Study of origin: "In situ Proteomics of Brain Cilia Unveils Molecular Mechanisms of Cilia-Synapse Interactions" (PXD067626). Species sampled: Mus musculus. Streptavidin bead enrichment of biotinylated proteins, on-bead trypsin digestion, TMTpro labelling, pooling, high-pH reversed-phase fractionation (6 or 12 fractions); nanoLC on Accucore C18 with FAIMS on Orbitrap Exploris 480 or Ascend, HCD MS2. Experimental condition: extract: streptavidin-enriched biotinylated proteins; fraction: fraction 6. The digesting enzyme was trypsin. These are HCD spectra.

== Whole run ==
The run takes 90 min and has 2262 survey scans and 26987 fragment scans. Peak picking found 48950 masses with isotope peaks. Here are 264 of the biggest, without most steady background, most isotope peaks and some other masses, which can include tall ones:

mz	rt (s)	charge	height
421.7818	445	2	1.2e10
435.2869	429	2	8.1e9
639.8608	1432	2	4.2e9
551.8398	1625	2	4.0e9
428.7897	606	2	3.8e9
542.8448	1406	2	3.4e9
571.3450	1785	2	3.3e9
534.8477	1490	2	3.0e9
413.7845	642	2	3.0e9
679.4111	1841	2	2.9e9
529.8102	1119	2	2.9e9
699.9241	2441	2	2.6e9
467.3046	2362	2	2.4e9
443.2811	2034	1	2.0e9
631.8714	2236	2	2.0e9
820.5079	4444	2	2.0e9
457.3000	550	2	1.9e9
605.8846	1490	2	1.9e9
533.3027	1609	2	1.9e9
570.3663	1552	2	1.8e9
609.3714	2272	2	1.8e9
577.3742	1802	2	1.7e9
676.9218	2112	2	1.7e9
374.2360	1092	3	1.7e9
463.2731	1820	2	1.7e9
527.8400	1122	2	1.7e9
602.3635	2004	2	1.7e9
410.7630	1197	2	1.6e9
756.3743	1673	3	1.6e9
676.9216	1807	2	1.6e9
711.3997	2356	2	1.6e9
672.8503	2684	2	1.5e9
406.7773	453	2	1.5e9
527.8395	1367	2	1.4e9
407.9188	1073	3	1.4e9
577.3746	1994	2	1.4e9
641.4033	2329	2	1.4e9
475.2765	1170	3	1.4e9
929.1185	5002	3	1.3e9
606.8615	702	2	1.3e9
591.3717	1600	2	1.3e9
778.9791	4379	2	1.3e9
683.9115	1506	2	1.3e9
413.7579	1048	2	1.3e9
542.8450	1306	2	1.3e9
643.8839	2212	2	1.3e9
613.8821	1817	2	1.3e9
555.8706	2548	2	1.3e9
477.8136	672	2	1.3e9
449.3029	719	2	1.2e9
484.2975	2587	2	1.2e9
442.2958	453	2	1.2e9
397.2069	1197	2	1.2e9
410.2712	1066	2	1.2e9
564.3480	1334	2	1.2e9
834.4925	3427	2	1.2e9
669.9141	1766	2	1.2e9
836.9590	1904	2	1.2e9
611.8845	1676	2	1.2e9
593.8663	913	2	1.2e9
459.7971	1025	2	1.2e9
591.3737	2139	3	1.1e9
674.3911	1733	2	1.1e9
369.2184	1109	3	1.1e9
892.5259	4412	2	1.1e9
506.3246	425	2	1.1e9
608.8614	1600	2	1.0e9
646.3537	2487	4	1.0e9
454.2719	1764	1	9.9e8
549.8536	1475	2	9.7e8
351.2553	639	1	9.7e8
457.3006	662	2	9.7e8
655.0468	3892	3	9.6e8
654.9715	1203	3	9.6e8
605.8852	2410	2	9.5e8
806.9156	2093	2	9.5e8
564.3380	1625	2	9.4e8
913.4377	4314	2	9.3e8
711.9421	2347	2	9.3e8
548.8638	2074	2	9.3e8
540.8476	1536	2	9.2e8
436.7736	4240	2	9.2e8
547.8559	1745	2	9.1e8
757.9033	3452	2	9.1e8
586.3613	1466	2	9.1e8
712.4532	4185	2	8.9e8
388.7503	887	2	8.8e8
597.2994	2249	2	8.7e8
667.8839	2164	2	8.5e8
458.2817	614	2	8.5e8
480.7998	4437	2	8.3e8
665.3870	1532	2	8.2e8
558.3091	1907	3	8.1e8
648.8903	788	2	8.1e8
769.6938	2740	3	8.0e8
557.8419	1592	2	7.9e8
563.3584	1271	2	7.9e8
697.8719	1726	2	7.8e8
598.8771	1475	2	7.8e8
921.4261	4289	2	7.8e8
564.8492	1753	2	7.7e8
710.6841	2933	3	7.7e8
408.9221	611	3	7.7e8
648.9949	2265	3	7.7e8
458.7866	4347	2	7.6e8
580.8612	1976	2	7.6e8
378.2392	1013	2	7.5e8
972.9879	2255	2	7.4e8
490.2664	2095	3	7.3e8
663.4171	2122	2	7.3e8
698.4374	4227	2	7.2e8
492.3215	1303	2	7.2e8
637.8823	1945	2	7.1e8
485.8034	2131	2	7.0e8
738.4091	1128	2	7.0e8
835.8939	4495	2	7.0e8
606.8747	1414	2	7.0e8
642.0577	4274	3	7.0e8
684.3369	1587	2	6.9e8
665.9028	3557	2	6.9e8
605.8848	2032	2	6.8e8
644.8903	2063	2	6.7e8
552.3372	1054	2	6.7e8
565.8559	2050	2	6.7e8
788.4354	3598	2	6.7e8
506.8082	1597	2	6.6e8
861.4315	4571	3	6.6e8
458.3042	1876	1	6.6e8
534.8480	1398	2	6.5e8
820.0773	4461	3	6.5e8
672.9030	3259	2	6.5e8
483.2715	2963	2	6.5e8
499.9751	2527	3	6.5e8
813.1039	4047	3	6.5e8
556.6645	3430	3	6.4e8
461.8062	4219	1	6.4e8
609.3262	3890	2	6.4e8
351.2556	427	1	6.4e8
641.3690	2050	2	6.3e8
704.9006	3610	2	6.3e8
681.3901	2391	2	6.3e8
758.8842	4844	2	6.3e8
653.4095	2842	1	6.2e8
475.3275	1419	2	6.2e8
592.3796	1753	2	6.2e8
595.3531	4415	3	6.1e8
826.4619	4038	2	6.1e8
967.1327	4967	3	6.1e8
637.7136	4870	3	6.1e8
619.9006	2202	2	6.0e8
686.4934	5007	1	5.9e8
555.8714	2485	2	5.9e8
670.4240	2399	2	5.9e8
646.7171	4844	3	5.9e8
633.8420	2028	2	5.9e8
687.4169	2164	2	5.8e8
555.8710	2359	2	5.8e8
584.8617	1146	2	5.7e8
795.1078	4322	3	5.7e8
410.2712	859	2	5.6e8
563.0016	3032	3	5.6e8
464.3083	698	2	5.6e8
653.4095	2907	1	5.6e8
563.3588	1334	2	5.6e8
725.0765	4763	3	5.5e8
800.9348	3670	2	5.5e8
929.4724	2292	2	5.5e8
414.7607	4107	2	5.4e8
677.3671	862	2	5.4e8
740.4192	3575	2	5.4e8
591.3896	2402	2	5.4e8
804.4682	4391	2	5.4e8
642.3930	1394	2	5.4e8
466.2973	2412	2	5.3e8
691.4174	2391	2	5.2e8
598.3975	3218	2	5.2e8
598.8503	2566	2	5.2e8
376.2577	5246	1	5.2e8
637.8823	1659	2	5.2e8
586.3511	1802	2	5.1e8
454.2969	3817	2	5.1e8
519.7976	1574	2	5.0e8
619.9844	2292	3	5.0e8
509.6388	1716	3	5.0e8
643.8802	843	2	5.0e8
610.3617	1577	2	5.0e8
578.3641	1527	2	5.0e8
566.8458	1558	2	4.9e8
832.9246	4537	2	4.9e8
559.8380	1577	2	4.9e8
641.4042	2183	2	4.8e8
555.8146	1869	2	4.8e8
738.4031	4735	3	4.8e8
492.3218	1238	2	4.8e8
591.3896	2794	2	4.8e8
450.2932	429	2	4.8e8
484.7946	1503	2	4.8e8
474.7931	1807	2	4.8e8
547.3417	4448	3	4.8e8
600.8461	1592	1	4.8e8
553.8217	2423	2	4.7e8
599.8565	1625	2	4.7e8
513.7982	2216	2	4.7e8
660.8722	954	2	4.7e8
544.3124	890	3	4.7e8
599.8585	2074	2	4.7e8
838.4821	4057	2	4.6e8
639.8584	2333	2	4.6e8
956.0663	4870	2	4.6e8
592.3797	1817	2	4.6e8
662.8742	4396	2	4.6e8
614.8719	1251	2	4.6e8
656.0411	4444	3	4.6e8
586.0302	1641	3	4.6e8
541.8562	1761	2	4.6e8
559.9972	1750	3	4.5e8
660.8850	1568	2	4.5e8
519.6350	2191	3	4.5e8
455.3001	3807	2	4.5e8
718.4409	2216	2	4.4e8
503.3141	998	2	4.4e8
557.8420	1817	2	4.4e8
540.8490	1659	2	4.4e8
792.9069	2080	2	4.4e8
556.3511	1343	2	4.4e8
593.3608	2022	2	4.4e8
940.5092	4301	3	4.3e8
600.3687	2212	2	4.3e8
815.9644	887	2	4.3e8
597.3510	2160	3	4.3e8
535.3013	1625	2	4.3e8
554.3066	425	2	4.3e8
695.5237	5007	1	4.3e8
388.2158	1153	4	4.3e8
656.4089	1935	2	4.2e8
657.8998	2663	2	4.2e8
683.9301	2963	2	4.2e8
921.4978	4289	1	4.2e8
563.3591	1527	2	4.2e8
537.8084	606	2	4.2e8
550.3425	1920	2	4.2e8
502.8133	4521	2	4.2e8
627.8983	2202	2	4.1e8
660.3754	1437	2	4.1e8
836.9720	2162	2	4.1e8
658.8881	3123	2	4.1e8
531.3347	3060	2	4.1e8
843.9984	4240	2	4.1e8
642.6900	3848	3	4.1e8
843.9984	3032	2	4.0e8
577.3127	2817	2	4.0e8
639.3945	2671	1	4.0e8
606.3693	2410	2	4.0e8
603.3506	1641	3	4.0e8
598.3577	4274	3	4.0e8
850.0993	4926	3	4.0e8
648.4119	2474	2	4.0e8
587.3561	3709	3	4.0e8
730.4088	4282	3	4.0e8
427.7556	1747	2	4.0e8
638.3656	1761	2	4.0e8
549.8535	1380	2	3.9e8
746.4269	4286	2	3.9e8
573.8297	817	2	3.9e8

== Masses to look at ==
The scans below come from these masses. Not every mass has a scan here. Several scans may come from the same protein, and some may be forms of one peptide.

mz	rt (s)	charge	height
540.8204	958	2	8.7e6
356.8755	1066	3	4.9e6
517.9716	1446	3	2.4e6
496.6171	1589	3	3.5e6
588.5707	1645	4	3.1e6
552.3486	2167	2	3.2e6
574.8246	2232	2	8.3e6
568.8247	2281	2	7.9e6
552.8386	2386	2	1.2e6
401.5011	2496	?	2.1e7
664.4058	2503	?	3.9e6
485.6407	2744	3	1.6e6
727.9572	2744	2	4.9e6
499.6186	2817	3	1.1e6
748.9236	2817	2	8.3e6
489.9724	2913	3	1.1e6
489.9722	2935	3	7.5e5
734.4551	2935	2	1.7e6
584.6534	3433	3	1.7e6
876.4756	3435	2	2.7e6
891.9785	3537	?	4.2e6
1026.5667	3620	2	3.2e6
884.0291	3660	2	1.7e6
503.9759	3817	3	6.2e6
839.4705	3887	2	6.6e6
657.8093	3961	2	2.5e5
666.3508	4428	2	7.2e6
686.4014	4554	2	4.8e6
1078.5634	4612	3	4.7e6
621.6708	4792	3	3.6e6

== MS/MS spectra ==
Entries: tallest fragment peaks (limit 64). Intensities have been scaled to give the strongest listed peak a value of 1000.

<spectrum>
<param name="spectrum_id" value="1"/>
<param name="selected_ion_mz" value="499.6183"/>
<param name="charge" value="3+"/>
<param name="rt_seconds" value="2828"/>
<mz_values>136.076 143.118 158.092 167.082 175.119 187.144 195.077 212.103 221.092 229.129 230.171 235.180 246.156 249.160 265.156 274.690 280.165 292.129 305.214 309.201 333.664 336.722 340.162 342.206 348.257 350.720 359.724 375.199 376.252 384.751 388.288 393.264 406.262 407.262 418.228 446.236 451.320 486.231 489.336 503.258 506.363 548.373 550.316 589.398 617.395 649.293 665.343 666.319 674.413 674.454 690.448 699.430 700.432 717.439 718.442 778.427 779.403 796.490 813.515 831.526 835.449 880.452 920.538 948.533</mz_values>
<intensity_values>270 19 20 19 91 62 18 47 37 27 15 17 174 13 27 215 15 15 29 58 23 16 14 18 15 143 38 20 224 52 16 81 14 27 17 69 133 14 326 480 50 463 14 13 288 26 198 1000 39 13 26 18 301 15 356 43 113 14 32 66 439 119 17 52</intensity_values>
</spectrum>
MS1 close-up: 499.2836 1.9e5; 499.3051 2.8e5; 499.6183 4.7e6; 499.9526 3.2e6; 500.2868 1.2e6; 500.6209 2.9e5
Candidates, best first:
- [+304.2071]-ALQTIYGAEAR, probability 99%
Peak annotations:
136.076  immonium Y
158.092  y1-17
175.119  y1
221.092  YG internal
229.129  y2-17
246.156  y2
292.129  YGA internal
305.214  cleaved tag
333.664  y6(2+)
348.257  a1
375.199  y3
376.252  b1
446.236  y4
486.231  y5-17
489.336  b2
503.258  y5
589.398  a3
617.395  b3
649.293  y6-17
666.319  y6
690.448  a4
700.432  b4-18
718.442  b4
779.403  y7
813.515  b5-18
831.526  b5
880.452  y8

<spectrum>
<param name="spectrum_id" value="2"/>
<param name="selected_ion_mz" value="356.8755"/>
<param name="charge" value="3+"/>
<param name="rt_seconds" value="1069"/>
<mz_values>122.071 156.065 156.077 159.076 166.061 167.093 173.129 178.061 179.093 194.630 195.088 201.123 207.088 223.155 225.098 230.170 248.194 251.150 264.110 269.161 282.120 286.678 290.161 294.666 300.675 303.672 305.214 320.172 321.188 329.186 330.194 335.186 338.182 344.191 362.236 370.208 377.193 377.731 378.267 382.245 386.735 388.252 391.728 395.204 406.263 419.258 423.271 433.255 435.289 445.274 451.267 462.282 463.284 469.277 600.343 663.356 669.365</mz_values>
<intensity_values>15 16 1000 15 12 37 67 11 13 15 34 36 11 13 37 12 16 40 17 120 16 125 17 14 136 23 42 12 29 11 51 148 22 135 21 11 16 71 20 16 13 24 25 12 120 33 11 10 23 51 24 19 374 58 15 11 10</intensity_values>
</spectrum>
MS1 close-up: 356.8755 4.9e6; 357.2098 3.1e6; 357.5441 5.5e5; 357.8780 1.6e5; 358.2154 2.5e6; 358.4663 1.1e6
Candidates, best first:
- [+304.2071]-TGHSLLH, probability 99%
Peak annotations:
156.077  y1
167.093  GH-28 internal
173.129  SL-28 internal
195.088  GH internal
201.123  SL internal
207.088  HS-18 internal
225.098  HS internal
251.150  y2-18
264.110  GHS-18 internal
269.161  y2
282.120  GHS internal
294.666  y5-18(2+)
300.675  b3(2+)
303.672  y5(2+)
305.214  cleaved tag
320.172  HSL-18 internal
335.186  b4-18(2+)
338.182  HSL internal
344.191  b4(2+)
378.267  a1
382.245  y3
391.728  b5-18(2+)
395.204  GHSL internal
406.263  b1
435.289  a2
445.274  b2-18
451.267  y4-18
463.284  b2
469.277  y4
600.343  b3
663.356  y6
669.365  b4-18

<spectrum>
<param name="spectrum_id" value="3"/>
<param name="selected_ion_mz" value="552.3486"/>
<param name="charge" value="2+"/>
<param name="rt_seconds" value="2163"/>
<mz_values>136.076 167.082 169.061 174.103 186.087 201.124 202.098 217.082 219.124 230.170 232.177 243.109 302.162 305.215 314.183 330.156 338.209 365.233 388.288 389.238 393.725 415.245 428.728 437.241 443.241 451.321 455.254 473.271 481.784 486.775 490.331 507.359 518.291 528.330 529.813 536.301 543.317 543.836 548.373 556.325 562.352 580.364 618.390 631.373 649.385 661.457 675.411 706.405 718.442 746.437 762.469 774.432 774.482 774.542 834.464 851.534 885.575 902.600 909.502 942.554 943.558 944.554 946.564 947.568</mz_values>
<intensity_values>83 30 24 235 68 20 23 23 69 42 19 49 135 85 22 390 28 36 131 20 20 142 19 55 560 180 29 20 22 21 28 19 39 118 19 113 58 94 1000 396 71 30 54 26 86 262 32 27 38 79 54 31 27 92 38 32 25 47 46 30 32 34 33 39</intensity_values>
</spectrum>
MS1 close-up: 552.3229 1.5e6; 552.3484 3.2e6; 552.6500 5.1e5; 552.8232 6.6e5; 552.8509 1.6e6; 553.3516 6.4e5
Candidates, best first: no reliable match

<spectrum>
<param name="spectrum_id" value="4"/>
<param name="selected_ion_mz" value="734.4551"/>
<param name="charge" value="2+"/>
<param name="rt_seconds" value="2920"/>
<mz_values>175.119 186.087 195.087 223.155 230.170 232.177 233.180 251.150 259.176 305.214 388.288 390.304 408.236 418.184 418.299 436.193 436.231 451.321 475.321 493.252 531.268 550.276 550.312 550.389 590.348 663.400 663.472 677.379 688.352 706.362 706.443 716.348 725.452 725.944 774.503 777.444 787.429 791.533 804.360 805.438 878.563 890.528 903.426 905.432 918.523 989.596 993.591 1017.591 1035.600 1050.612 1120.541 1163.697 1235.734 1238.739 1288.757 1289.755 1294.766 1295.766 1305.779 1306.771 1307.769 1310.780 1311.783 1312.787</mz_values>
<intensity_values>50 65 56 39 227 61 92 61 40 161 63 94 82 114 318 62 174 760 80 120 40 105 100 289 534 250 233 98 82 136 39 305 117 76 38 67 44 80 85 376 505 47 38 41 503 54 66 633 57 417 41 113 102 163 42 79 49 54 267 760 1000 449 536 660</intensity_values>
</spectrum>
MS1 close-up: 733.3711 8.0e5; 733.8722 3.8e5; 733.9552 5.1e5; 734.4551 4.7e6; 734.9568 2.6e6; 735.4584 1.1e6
Candidates, best first:
- [+304.2071]-LGDSQLVK[+304.2071], probability 99%
Peak annotations:
305.214  cleaved tag
390.304  a1
418.299  b1
451.321  y1
475.321  b2
550.389  y2
590.348  b3
663.472  y3
677.379  b4
725.452  precursor-18(2+)
725.944  precursor-17(2+)
774.503  y4-17
777.444  a5
787.429  b5-18
791.533  y4
805.438  b5
878.563  y5
890.528  a6
918.523  b6
989.596  a7
993.591  y6
1017.591  b7
1050.612  y7

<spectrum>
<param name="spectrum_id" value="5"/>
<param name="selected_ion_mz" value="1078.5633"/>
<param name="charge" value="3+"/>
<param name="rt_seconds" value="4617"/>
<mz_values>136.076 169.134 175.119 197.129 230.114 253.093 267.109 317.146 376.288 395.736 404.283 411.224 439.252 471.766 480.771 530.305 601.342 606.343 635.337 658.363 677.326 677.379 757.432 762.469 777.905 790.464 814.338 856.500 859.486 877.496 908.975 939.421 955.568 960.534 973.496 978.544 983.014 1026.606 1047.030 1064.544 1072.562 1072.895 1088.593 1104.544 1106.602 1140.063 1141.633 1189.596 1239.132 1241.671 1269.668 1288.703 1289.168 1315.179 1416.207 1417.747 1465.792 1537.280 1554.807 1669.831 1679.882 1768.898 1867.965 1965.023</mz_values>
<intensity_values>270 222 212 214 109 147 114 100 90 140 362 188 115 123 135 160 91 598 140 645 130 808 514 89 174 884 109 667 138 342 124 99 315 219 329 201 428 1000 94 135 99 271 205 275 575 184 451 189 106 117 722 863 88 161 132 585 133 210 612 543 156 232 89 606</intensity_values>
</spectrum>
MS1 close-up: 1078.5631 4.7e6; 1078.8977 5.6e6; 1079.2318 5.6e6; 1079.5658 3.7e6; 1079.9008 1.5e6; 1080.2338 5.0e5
Candidates, best first:
- [+304.2071]-VSDAISTQYPVVDHEFDAVVVGAGGAGLR, probability 99%
Peak annotations:
136.076  immonium Y
169.134  PV-28 internal
175.119  y1
197.129  PV internal
230.114  TQ internal
253.093  DH internal
267.109  HE internal
317.146  STQ internal
376.288  a1
404.283  b1
411.224  PVVD internal
530.305  y6
601.342  y7
606.343  b3
658.363  y8
677.326  PVVDHE internal
677.379  b4
757.432  y9
762.469  a5
777.905  y16(2+)
790.464  b5
856.500  y10
859.486  b6-18
877.496  b6
908.975  b14(2+)
955.568  y11
960.534  b7-18
973.496  b15(2+)
978.544  b7
983.014  y20(2+)
1026.606  y12
1047.030  b16(2+)
1064.544  y21(2+)
1072.562  precursor-18(3+)
1072.895  precursor-17(3+)
1088.593  b8-18
1104.544  b17(2+)
1106.602  b8
1140.063  b18(2+)
1141.633  y13
1189.596  b19(2+)
1239.132  b20(2+)
1241.671  a9
1269.668  b9
1288.703  y14
1417.747  y15
1465.792  b11
1554.807  y16
1669.831  y17
1679.882  b13
1768.898  y18
1867.965  y19
1965.023  y20

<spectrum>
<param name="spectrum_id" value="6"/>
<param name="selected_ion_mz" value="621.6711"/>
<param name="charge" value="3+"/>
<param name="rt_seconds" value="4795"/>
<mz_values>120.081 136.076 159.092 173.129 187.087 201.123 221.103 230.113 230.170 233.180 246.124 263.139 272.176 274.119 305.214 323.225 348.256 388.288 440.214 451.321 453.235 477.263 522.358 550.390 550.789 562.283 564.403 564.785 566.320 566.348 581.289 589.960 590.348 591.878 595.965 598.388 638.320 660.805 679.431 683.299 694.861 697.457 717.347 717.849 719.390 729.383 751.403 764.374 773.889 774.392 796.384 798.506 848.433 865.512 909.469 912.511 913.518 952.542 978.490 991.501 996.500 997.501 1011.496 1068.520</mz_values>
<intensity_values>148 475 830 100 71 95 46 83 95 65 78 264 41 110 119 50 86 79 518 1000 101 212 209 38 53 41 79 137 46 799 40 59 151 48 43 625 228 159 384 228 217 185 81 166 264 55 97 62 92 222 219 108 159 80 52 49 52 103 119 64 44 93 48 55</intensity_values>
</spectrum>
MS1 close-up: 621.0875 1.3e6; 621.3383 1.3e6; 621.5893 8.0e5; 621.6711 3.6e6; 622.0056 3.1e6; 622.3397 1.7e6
Candidates, best first: no reliable match

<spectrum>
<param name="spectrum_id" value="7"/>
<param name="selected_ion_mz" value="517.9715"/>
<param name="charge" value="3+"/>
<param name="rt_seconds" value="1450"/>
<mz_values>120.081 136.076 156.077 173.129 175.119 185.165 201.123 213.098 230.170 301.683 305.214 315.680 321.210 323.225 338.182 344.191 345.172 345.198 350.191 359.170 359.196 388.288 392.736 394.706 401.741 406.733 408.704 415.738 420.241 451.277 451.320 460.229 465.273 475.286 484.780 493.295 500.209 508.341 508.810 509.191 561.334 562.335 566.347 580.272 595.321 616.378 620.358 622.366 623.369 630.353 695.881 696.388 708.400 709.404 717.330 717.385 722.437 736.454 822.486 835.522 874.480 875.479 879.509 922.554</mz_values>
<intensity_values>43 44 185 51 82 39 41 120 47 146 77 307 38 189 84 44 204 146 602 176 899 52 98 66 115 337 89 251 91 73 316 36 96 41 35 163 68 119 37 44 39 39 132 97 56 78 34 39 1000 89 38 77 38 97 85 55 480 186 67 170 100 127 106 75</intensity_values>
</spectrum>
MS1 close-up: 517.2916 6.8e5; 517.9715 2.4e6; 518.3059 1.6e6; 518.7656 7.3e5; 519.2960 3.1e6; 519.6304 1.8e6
Candidates, best first:
- [+304.2071]-STHSLVGDK[+304.2071], probability 99%
Peak annotations:
173.129  SL-28 internal
201.123  SL internal
305.214  cleaved tag
315.680  b3(2+)
338.182  HSL internal
350.191  b4-18(2+)
359.196  b4(2+)
406.733  b5-18(2+)
415.738  b5(2+)
451.320  y1
465.273  b6(2+)
475.286  b2-18
484.780  b7-18(2+)
493.295  b2
566.347  y2
623.369  y3
630.353  b3
717.385  b4
722.437  y4
835.522  y5
922.554  y6

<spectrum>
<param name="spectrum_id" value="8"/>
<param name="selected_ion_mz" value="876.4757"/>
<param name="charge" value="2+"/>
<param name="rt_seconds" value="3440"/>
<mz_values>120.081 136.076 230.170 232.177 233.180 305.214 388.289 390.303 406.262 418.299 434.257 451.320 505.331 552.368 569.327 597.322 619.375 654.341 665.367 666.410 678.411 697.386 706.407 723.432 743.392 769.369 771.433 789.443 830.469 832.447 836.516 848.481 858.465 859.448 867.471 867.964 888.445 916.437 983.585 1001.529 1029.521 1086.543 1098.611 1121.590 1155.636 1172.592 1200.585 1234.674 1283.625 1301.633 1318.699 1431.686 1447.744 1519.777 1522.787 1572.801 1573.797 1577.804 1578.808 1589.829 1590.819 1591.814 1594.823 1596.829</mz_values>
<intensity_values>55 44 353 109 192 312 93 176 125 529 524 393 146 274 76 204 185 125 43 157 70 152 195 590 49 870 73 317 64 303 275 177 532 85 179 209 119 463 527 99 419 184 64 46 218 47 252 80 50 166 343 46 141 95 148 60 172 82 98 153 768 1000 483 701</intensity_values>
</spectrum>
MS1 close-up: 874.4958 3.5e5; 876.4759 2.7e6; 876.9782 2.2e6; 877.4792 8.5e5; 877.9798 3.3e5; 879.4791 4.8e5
Candidates, best first:
- [+304.2071]-EYGDFLGNTK[+304.2071], probability 99%
Peak annotations:
120.081  immonium F
136.076  immonium Y
305.214  cleaved tag
406.262  a1
434.257  b1
451.320  y1
552.368  y2
569.327  a2
597.322  b2
654.341  b3
666.410  y3
706.407  y4-17
723.432  y4
769.369  b4
836.516  y5
867.471  precursor-18(2+)
867.964  precursor-17(2+)
888.445  a5
916.437  b5
983.585  y6
1001.529  a6
1029.521  b6
1086.543  b7
1098.611  y7
1155.636  y8
1172.592  a8
1200.585  b8
1283.625  b9-18
1301.633  b9
1318.699  y9

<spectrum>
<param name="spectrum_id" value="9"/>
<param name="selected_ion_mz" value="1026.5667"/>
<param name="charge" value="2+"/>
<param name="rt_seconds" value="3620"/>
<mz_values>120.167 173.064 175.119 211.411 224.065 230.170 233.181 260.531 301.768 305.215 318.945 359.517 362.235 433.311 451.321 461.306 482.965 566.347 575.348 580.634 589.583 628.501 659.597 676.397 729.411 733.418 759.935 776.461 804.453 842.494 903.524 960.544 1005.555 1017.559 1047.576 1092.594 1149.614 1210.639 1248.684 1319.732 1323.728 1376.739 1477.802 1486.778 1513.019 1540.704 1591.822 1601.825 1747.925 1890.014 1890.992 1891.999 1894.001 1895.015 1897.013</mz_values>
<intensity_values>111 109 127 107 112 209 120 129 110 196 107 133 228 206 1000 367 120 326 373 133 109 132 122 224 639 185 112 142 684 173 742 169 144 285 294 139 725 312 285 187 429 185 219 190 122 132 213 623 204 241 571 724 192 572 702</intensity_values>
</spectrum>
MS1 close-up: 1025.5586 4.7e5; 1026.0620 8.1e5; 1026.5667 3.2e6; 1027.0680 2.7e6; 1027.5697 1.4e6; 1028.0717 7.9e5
Candidates, best first:
- [+304.2071]-GVNTGAVGSYIYDK[+304.2071], probability 99%
Peak annotations:
305.215  cleaved tag
362.235  b1
433.311  a2
451.321  y1
461.306  b2
566.347  y2
575.348  b3
676.397  b4
729.411  y3
733.418  b5
776.461  a6
804.453  b6
842.494  y4
903.524  b7
960.544  b8
1005.555  y5
1017.559  precursor-18(2+)
1047.576  b9
1092.594  y6
1149.614  y7
1210.639  b10
1248.684  y8
1319.732  y9
1323.728  b11
1376.739  y10
1477.802  y11
1486.778  b12
1591.822  y12
1601.825  b13

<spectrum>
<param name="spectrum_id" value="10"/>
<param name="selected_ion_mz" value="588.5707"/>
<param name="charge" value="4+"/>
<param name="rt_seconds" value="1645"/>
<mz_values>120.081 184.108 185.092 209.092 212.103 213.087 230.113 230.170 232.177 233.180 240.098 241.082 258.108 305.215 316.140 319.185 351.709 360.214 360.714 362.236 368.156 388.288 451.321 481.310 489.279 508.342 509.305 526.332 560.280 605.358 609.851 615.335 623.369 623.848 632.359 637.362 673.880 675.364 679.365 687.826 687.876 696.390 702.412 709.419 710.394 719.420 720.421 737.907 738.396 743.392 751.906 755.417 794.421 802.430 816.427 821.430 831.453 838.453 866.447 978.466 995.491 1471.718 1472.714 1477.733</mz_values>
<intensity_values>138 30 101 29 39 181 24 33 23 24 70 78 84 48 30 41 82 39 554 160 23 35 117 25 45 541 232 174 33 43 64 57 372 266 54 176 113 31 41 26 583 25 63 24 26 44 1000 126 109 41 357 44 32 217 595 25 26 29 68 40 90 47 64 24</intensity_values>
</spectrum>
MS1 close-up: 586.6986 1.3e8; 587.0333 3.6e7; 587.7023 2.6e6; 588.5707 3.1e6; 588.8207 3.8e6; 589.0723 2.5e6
Candidates, best first:
- [+304.2071]-GFQPSRPTAQQEPDGK[+304.2071], probability 99%
Peak annotations:
120.081  immonium F
185.092  PS internal
213.087  PD internal
230.113  QE-28 internal
240.098  QE-18 internal
258.108  QE internal
305.215  cleaved tag
351.709  y4-18(2+)
360.714  y4(2+)
362.236  b1
451.321  y1
481.310  a2
489.279  b6(2+)
508.342  y2
509.305  b2
605.358  y3-18
615.335  b9-17(2+)
623.369  y3
623.848  b9(2+)
637.362  b3
679.365  b10-17(2+)
687.876  b10(2+)
702.412  y4-18
720.421  y4
743.392  b11-17(2+)
751.906  b11(2+)
816.427  b12(2+)
831.453  y5-18

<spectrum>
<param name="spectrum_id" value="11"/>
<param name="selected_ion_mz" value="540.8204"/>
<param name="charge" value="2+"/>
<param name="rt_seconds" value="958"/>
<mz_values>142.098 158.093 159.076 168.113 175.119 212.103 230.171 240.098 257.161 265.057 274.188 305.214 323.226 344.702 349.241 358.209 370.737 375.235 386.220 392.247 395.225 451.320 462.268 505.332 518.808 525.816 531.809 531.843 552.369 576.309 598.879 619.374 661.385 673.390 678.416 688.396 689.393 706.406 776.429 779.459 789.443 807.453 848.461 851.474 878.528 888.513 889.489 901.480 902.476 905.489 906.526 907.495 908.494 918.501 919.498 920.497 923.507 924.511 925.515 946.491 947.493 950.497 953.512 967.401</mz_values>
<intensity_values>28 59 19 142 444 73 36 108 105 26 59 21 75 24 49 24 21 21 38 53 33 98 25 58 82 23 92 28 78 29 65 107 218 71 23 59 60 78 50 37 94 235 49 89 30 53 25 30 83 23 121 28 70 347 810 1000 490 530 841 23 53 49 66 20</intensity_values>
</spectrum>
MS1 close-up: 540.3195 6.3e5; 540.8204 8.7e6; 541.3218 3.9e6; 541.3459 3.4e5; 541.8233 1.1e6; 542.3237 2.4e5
Candidates, best first:
- [+304.2071]-SINSTVR, probability 99%
Peak annotations:
158.093  y1-17
175.119  y1
257.161  y2-17
274.188  y2
305.214  cleaved tag
358.209  y3-17
375.235  y3
392.247  b1
462.268  y4
505.332  b2
576.309  y5
619.374  b3
678.416  a4
688.396  b4-18
689.393  y6
706.406  b4
779.459  a5
789.443  b5-18
807.453  b5
878.528  a6
888.513  b6-18
889.489  b6-17
906.526  b6

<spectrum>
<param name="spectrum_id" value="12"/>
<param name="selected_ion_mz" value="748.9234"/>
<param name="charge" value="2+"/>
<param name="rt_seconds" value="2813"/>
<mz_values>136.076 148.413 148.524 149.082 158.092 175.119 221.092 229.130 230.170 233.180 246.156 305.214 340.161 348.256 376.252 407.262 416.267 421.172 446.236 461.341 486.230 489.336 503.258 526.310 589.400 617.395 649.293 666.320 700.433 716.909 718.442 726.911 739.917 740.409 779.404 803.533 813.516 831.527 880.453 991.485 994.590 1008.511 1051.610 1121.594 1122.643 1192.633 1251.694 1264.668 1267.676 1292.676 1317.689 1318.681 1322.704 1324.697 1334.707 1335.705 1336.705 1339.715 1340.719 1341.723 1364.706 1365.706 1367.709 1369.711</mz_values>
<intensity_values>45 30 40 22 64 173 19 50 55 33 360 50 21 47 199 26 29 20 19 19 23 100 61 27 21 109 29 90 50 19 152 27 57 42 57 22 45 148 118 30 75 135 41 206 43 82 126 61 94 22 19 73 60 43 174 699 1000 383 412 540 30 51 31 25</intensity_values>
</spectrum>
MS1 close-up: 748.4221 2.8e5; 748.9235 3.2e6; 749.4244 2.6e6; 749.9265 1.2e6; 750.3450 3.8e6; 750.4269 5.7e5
Same neutral mass as scan 1, at another charge and at about the same time. The peaks in common include scan 1's b5, y1, y2, y4, y5, y6, y7 and y8.
Candidates, best first:
- [+304.2071]-ALQTIYGAEAR, probability 99%
Peak annotations:
136.076  immonium Y
158.092  y1-17
175.119  y1
221.092  YG internal
229.130  y2-17
246.156  y2
305.214  cleaved tag
348.256  a1
376.252  b1
421.172  YGAE internal
446.236  y4
461.341  a2
486.230  y5-17
489.336  b2
503.258  y5
589.400  a3
617.395  b3
649.293  y6-17
666.320  y6
700.433  b4-18
718.442  b4
739.917  precursor-18(2+)
740.409  precursor-17(2+)
779.404  y7
803.533  a5
813.516  b5-18
831.527  b5
880.453  y8
991.485  y9-17
994.590  b6
1008.511  y9
1051.610  b7
1121.594  y10
1122.643  b8
1251.694  b9

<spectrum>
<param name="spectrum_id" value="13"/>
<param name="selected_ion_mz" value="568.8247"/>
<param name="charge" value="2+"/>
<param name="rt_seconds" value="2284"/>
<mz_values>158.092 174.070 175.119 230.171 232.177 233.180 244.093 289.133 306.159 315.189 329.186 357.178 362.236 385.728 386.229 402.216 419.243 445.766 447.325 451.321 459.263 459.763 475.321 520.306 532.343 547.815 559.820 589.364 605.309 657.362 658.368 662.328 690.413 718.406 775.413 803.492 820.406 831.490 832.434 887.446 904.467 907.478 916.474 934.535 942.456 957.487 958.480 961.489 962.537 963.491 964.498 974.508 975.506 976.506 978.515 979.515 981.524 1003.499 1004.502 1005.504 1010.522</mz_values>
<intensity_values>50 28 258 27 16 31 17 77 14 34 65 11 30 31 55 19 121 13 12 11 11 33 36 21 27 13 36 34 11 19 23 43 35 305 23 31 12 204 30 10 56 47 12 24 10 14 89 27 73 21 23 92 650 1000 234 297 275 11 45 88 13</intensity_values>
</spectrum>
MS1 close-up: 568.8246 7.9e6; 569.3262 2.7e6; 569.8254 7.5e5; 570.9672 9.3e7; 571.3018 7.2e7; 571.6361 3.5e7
Candidates, best first:
- [+304.2071]-GLGGELMR, probability 99%
Peak annotations:
158.092  y1-17
175.119  y1
244.093  GGE internal
289.133  y2-17
306.159  y2
357.178  LGGE internal
362.236  b1
402.216  y3-17
419.243  y3
447.325  a2
475.321  b2
532.343  b3
559.820  precursor-18(2+)
589.364  b4
605.309  y5
662.328  y6
690.413  a5
718.406  b5
775.413  y7
803.492  a6
831.490  b6
934.535  a7
962.537  b7

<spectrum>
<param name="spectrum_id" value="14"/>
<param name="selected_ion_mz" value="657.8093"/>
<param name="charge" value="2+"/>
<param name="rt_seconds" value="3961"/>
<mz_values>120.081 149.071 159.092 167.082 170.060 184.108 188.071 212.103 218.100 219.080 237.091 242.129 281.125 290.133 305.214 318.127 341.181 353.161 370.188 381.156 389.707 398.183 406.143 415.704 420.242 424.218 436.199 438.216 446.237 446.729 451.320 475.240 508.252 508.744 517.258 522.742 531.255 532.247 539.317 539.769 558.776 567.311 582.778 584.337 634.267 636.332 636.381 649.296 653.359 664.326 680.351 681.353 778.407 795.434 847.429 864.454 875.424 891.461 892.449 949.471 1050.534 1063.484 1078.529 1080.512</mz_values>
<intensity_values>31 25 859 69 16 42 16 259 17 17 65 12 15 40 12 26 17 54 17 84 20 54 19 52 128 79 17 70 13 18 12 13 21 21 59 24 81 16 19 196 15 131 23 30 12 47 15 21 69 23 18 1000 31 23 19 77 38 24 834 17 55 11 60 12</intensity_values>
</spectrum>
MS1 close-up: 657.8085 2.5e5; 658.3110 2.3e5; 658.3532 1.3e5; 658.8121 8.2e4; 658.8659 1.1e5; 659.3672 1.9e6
Candidates, best first:
- [+304.2071]-DFNPNWMS, probability 99%
Peak annotations:
120.081  immonium F
159.092  immonium W
184.108  NP-28 internal
212.103  NP internal
219.080  y2-18
237.091  y2
290.133  WM-28 internal
305.214  cleaved tag
318.127  WM internal
398.183  PNW internal
420.242  b1
539.317  a2
567.311  b2
634.267  y5
649.296  precursor-17(2+)
653.359  a3
664.326  b3-17
681.353  b3
778.407  b4
864.454  a5
875.424  b5-17
892.449  b5
1050.534  a6
1078.529  b6

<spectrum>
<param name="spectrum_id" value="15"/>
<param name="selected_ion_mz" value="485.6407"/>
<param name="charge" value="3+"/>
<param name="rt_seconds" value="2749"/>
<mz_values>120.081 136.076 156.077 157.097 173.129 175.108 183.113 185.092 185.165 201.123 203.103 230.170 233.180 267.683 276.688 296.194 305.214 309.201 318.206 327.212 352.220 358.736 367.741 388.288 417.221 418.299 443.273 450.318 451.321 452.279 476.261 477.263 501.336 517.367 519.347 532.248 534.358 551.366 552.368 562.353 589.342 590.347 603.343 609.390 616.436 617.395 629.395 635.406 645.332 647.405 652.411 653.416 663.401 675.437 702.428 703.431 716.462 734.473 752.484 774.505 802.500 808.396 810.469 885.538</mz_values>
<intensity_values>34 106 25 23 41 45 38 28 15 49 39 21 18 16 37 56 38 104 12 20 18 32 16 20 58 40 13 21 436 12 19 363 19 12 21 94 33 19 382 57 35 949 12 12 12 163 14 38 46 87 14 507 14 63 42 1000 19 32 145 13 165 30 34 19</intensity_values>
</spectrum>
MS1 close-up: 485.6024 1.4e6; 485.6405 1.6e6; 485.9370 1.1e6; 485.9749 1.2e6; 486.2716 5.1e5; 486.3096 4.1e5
Candidates, best first:
- [+304.2071]-GDIIVTTK[+304.2071], probability 99%
Peak annotations:
173.129  VT-28 internal
175.108  TT-28 internal
183.113  VT-18 internal
185.092  TT-18 internal
201.123  VT internal
203.103  TT internal
267.683  y2-18(2+)
276.688  y2(2+)
305.214  cleaved tag
318.206  y3-18(2+)
327.212  y3(2+)
367.741  y4-18(2+)
451.321  y1
477.263  b2
534.358  y2-18
552.368  y2
562.353  a3
590.347  b3
635.406  y3-18
653.416  y3
675.437  a4
703.431  b4
734.473  y4-18
752.484  y4
774.505  a5
802.500  b5
885.538  b6-18

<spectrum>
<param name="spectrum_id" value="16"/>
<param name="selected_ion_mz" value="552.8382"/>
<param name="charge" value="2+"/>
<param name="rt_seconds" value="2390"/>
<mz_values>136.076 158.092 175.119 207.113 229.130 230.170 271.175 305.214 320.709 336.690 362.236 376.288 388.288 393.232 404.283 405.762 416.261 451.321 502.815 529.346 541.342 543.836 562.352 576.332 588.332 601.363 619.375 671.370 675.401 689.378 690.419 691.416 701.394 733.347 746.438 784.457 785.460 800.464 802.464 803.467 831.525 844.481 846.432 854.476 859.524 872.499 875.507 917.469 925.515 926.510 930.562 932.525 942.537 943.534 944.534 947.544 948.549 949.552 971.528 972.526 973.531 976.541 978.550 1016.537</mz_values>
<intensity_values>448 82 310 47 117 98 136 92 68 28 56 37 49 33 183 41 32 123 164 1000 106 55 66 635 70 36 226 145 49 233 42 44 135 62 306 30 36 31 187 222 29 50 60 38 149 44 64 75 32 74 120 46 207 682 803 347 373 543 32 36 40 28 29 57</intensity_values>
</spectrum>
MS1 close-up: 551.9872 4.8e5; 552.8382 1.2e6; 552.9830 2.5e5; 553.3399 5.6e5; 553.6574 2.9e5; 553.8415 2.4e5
Candidates, best first:
- [+304.2071]-VGDLGIAR, probability 99%
Peak annotations:
158.092  y1-17
175.119  y1
229.130  y2-17
305.214  cleaved tag
376.288  a1
404.283  b1
416.261  y4
529.346  y5
543.836  precursor-18(2+)
576.332  b3
701.394  y7
746.438  b5
831.525  a6
859.524  b6
930.562  b7

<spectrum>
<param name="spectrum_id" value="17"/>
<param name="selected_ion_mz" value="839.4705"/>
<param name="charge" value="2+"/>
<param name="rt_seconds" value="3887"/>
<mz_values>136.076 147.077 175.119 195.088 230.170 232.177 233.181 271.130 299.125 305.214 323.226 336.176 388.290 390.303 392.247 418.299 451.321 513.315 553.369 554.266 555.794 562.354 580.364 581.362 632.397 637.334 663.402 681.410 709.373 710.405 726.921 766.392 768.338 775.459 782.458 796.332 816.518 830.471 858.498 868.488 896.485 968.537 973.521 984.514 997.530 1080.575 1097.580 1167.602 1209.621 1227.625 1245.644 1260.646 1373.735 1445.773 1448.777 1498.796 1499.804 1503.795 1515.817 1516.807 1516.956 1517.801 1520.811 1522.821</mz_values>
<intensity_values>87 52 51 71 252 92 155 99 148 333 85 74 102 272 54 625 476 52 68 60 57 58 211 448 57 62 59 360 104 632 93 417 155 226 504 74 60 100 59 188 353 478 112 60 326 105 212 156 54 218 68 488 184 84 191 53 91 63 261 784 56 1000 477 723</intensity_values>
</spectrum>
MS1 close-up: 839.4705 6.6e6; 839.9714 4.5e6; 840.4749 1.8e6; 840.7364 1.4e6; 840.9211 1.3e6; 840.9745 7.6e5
Candidates, best first:
- [+304.2071]-LYEWTTEK[+304.2071], probability 99%
Peak annotations:
136.076  immonium Y
305.214  cleaved tag
390.303  a1
418.299  b1
451.321  y1
553.369  a2
562.354  y2-18
580.364  y2
581.362  b2
663.402  y3-18
681.410  y3
710.405  b3
782.458  y4
830.471  precursor-18(2+)
868.488  a4
896.485  b4
968.537  y5
997.530  b5
1080.575  b6-18
1097.580  y6
1209.621  b7-18
1227.625  b7
1260.646  y7

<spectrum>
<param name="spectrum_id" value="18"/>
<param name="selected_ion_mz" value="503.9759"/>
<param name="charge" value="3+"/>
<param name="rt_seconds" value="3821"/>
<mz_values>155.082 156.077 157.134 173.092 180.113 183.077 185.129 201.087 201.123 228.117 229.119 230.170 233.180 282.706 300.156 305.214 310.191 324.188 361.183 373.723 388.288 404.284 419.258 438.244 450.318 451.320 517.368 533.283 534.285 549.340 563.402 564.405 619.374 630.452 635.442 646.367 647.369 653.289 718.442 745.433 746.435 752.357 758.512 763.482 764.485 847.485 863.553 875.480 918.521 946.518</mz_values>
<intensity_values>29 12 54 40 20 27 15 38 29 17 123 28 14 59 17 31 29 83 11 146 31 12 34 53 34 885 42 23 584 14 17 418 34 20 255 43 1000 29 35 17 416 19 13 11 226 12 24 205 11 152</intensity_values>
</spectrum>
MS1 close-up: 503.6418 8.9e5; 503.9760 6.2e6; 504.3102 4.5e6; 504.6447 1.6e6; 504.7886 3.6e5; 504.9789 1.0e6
Candidates, best first:
- [+304.2071]-NDLVEALK[+304.2071], probability 99%
Peak annotations:
157.134  AL-28 internal
173.092  EA-28 internal
183.077  EA-18 internal
185.129  AL internal
201.087  EA internal
201.123  DL-28 internal
229.119  DL internal
282.706  y2(2+)
300.156  VEA internal
305.214  cleaved tag
419.258  b1
451.320  y1
534.285  b2
564.405  y2
619.374  a3
635.442  y3
647.369  b3
718.442  a4
746.435  b4
764.485  y4
847.485  a5
863.553  y5
875.480  b5
918.521  a6
946.518  b6

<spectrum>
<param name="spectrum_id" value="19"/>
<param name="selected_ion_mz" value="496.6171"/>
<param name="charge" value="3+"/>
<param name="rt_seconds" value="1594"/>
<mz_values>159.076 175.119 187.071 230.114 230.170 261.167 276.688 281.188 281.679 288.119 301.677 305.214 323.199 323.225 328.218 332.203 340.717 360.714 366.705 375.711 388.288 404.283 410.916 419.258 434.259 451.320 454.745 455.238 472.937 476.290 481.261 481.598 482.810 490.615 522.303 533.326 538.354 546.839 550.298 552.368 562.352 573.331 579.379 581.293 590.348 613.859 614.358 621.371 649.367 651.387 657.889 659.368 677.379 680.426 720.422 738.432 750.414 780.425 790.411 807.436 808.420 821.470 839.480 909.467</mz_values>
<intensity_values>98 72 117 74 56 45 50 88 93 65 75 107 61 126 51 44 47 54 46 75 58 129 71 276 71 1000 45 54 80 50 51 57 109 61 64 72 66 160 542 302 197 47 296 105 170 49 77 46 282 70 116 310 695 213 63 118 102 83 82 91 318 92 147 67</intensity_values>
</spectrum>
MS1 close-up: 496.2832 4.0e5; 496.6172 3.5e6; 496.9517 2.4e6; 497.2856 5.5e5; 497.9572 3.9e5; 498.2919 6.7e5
Candidates, best first:
- [+304.2071]-VEGSMTQK[+304.2071], probability 99%
Peak annotations:
159.076  EG-28 internal
187.071  EG internal
230.114  TQ internal
281.679  y2-17(2+)
305.214  cleaved tag
332.203  y3-17(2+)
340.717  y3(2+)
404.283  b1
451.320  y1
490.615  precursor-18(3+)
533.326  b2
562.352  a3
579.379  y2
590.348  b3
659.368  b4-18
677.379  b4
680.426  y3
780.425  a5
790.411  b5-18
808.420  b5
909.467  b6

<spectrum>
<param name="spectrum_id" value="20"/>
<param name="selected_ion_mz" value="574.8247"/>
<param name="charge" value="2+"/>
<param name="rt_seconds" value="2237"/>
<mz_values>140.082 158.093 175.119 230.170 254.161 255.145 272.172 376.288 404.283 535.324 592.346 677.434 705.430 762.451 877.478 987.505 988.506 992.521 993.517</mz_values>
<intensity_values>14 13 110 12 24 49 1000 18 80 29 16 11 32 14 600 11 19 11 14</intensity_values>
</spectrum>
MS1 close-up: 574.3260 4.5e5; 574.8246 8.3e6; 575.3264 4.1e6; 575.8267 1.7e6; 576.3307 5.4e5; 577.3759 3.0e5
Candidates, best first:
- [+304.2071]-VMGLGDPR, probability 99%
Peak annotations:
158.093  y1-17
175.119  y1
254.161  y2-18
255.145  y2-17
272.172  y2
376.288  a1
404.283  b1
535.324  b2
592.346  b3
677.434  a4
705.430  b4
762.451  b5
877.478  b6

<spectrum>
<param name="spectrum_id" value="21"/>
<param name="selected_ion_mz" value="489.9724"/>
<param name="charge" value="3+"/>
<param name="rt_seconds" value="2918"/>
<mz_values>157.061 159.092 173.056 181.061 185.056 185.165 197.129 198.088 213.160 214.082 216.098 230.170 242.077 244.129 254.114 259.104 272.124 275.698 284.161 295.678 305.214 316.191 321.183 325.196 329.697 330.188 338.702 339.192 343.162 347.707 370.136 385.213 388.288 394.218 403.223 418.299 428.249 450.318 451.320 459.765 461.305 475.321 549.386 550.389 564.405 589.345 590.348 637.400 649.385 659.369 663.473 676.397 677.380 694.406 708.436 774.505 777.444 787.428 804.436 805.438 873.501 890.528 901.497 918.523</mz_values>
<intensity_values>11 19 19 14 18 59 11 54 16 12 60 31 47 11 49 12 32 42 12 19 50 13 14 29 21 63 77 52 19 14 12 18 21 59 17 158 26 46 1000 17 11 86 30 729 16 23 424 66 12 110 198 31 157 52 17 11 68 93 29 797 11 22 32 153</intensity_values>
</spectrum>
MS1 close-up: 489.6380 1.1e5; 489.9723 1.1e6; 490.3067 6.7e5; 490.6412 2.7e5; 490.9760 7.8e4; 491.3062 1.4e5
The same neutral mass as scan 4, at another charge and at about the same time. The peaks in common include scan 4's b2, b3, b4, b5, b6, y1, y2 and y3.
Candidates, best first:
- [+304.2071]-LGDSQLVK[+304.2071], probability 99%
Peak annotations:
173.056  GD internal
185.165  LV-28 internal
198.088  SQ-18 internal
213.160  LV internal
216.098  SQ internal
275.698  y2(2+)
305.214  cleaved tag
418.299  b1
428.249  SQLV internal
451.320  y1
475.321  b2
550.389  y2
590.348  b3
649.385  a4
659.369  b4-18
663.473  y3
677.380  b4
774.505  y4-17
777.444  a5
787.428  b5-18
805.438  b5
890.528  a6
901.497  b6-17
918.523  b6

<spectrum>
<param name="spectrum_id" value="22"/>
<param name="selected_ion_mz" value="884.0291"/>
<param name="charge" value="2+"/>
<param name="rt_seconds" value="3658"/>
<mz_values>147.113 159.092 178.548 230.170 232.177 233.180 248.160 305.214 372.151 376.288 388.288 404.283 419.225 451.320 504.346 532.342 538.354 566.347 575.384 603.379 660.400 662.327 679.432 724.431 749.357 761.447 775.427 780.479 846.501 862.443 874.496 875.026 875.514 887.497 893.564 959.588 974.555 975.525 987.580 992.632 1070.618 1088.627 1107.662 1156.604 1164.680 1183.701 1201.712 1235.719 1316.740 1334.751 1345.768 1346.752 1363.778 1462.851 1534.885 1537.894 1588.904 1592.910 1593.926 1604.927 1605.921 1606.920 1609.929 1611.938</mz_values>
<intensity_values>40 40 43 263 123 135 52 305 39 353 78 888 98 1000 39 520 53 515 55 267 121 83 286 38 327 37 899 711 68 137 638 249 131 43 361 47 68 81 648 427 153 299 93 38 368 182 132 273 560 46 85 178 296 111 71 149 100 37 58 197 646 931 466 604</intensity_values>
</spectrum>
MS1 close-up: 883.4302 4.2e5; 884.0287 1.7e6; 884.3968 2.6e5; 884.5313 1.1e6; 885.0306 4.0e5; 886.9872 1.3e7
Candidates, best first:
- [+304.2071]-VQAGDVITIDK[+304.2071], probability 99%
Peak annotations:
305.214  cleaved tag
372.151  QAGD internal
376.288  a1
404.283  b1
451.320  y1
504.346  a2
532.342  b2
566.347  y2
575.384  a3
603.379  b3
660.400  b4
679.432  y3
775.427  b5
780.479  y4
846.501  a6
874.496  b6
875.026  precursor-18(2+)
875.514  precursor-17(2+)
893.564  y5
959.588  a7
987.580  b7
992.632  y6
1070.618  b8-18
1088.627  b8
1107.662  y7
1164.680  y8
1183.701  b9-18
1201.712  b9
1235.719  y9
1316.740  b10
1345.768  y10-18
1346.752  y10-17
1363.778  y10

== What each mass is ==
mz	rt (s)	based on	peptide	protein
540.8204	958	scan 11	[+304.2071]-SINSTVR	Ddb1
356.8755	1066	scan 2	[+304.2071]-TGHSLLH	Sdha
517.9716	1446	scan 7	[+304.2071]-STHSLVGDK[+304.2071]	Thnsl1
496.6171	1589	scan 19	[+304.2071]-VEGSMTQK[+304.2071]	Exoc2
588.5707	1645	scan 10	[+304.2071]-GFQPSRPTAQQEPDGK[+304.2071]	Copb2
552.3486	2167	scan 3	unknown	-
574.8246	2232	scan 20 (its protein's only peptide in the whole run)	[+304.2071]-VMGLGDPR	Gabrb2 (rests on one peptide)
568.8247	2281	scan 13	[+304.2071]-GLGGELMR	Tbcd
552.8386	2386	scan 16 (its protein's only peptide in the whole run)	[+304.2071]-VGDLGIAR	Nek4 (rests on one peptide)
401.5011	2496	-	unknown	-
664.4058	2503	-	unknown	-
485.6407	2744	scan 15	[+304.2071]-GDIIVTTK[+304.2071]	Exoc2
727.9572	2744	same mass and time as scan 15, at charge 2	[+304.2071]-GDIIVTTK[+304.2071]	Exoc2
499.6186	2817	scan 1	[+304.2071]-ALQTIYGAEAR	Sdha
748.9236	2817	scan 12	[+304.2071]-ALQTIYGAEAR	Sdha
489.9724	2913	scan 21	[+304.2071]-LGDSQLVK[+304.2071]	Ddb1
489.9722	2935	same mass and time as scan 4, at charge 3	[+304.2071]-LGDSQLVK[+304.2071]	Ddb1
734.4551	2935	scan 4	[+304.2071]-LGDSQLVK[+304.2071]	Ddb1
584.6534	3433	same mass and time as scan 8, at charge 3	[+304.2071]-EYGDFLGNTK[+304.2071]	Slc30a9
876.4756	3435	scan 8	[+304.2071]-EYGDFLGNTK[+304.2071]	Slc30a9
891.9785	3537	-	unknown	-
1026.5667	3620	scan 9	[+304.2071]-GVNTGAVGSYIYDK[+304.2071]	Crip2
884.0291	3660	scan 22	[+304.2071]-VQAGDVITIDK[+304.2071]	Ruvbl2
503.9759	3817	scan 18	[+304.2071]-NDLVEALK[+304.2071]	Capzb (or a close relative)
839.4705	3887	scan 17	[+304.2071]-LYEWTTEK[+304.2071]	Ddb1
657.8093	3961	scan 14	[+304.2071]-DFNPNWMS	Ddb1
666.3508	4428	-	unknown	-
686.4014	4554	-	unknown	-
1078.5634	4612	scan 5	[+304.2071]-VSDAISTQYPVVDHEFDAVVVGAGGAGLR	Sdha
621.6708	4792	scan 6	unknown	-

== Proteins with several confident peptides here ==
- Scans 1, 2, 5 and 12: 3 peptides of Succinate dehydrogenase [ubiquinone] flavoprotein subunit, mitochondrial (Sdha, Q8K2B3). These scans cover residues 47-75, 196-202 and 575-585 of its 664 residues.
- Scans 4, 11, 14, 17 and 21: 4 peptides of DNA damage-binding protein 1 (Ddb1, Q3U1J4). These scans cover residues 328-335, 883-897 and 948-955 of its 1140 residues.
- Scans 15 and 19: 2 peptides of Exocyst complex component 2 (Exoc2, Q9D4H1). These scans cover residues 72-79 and 234-241 of its 924 residues.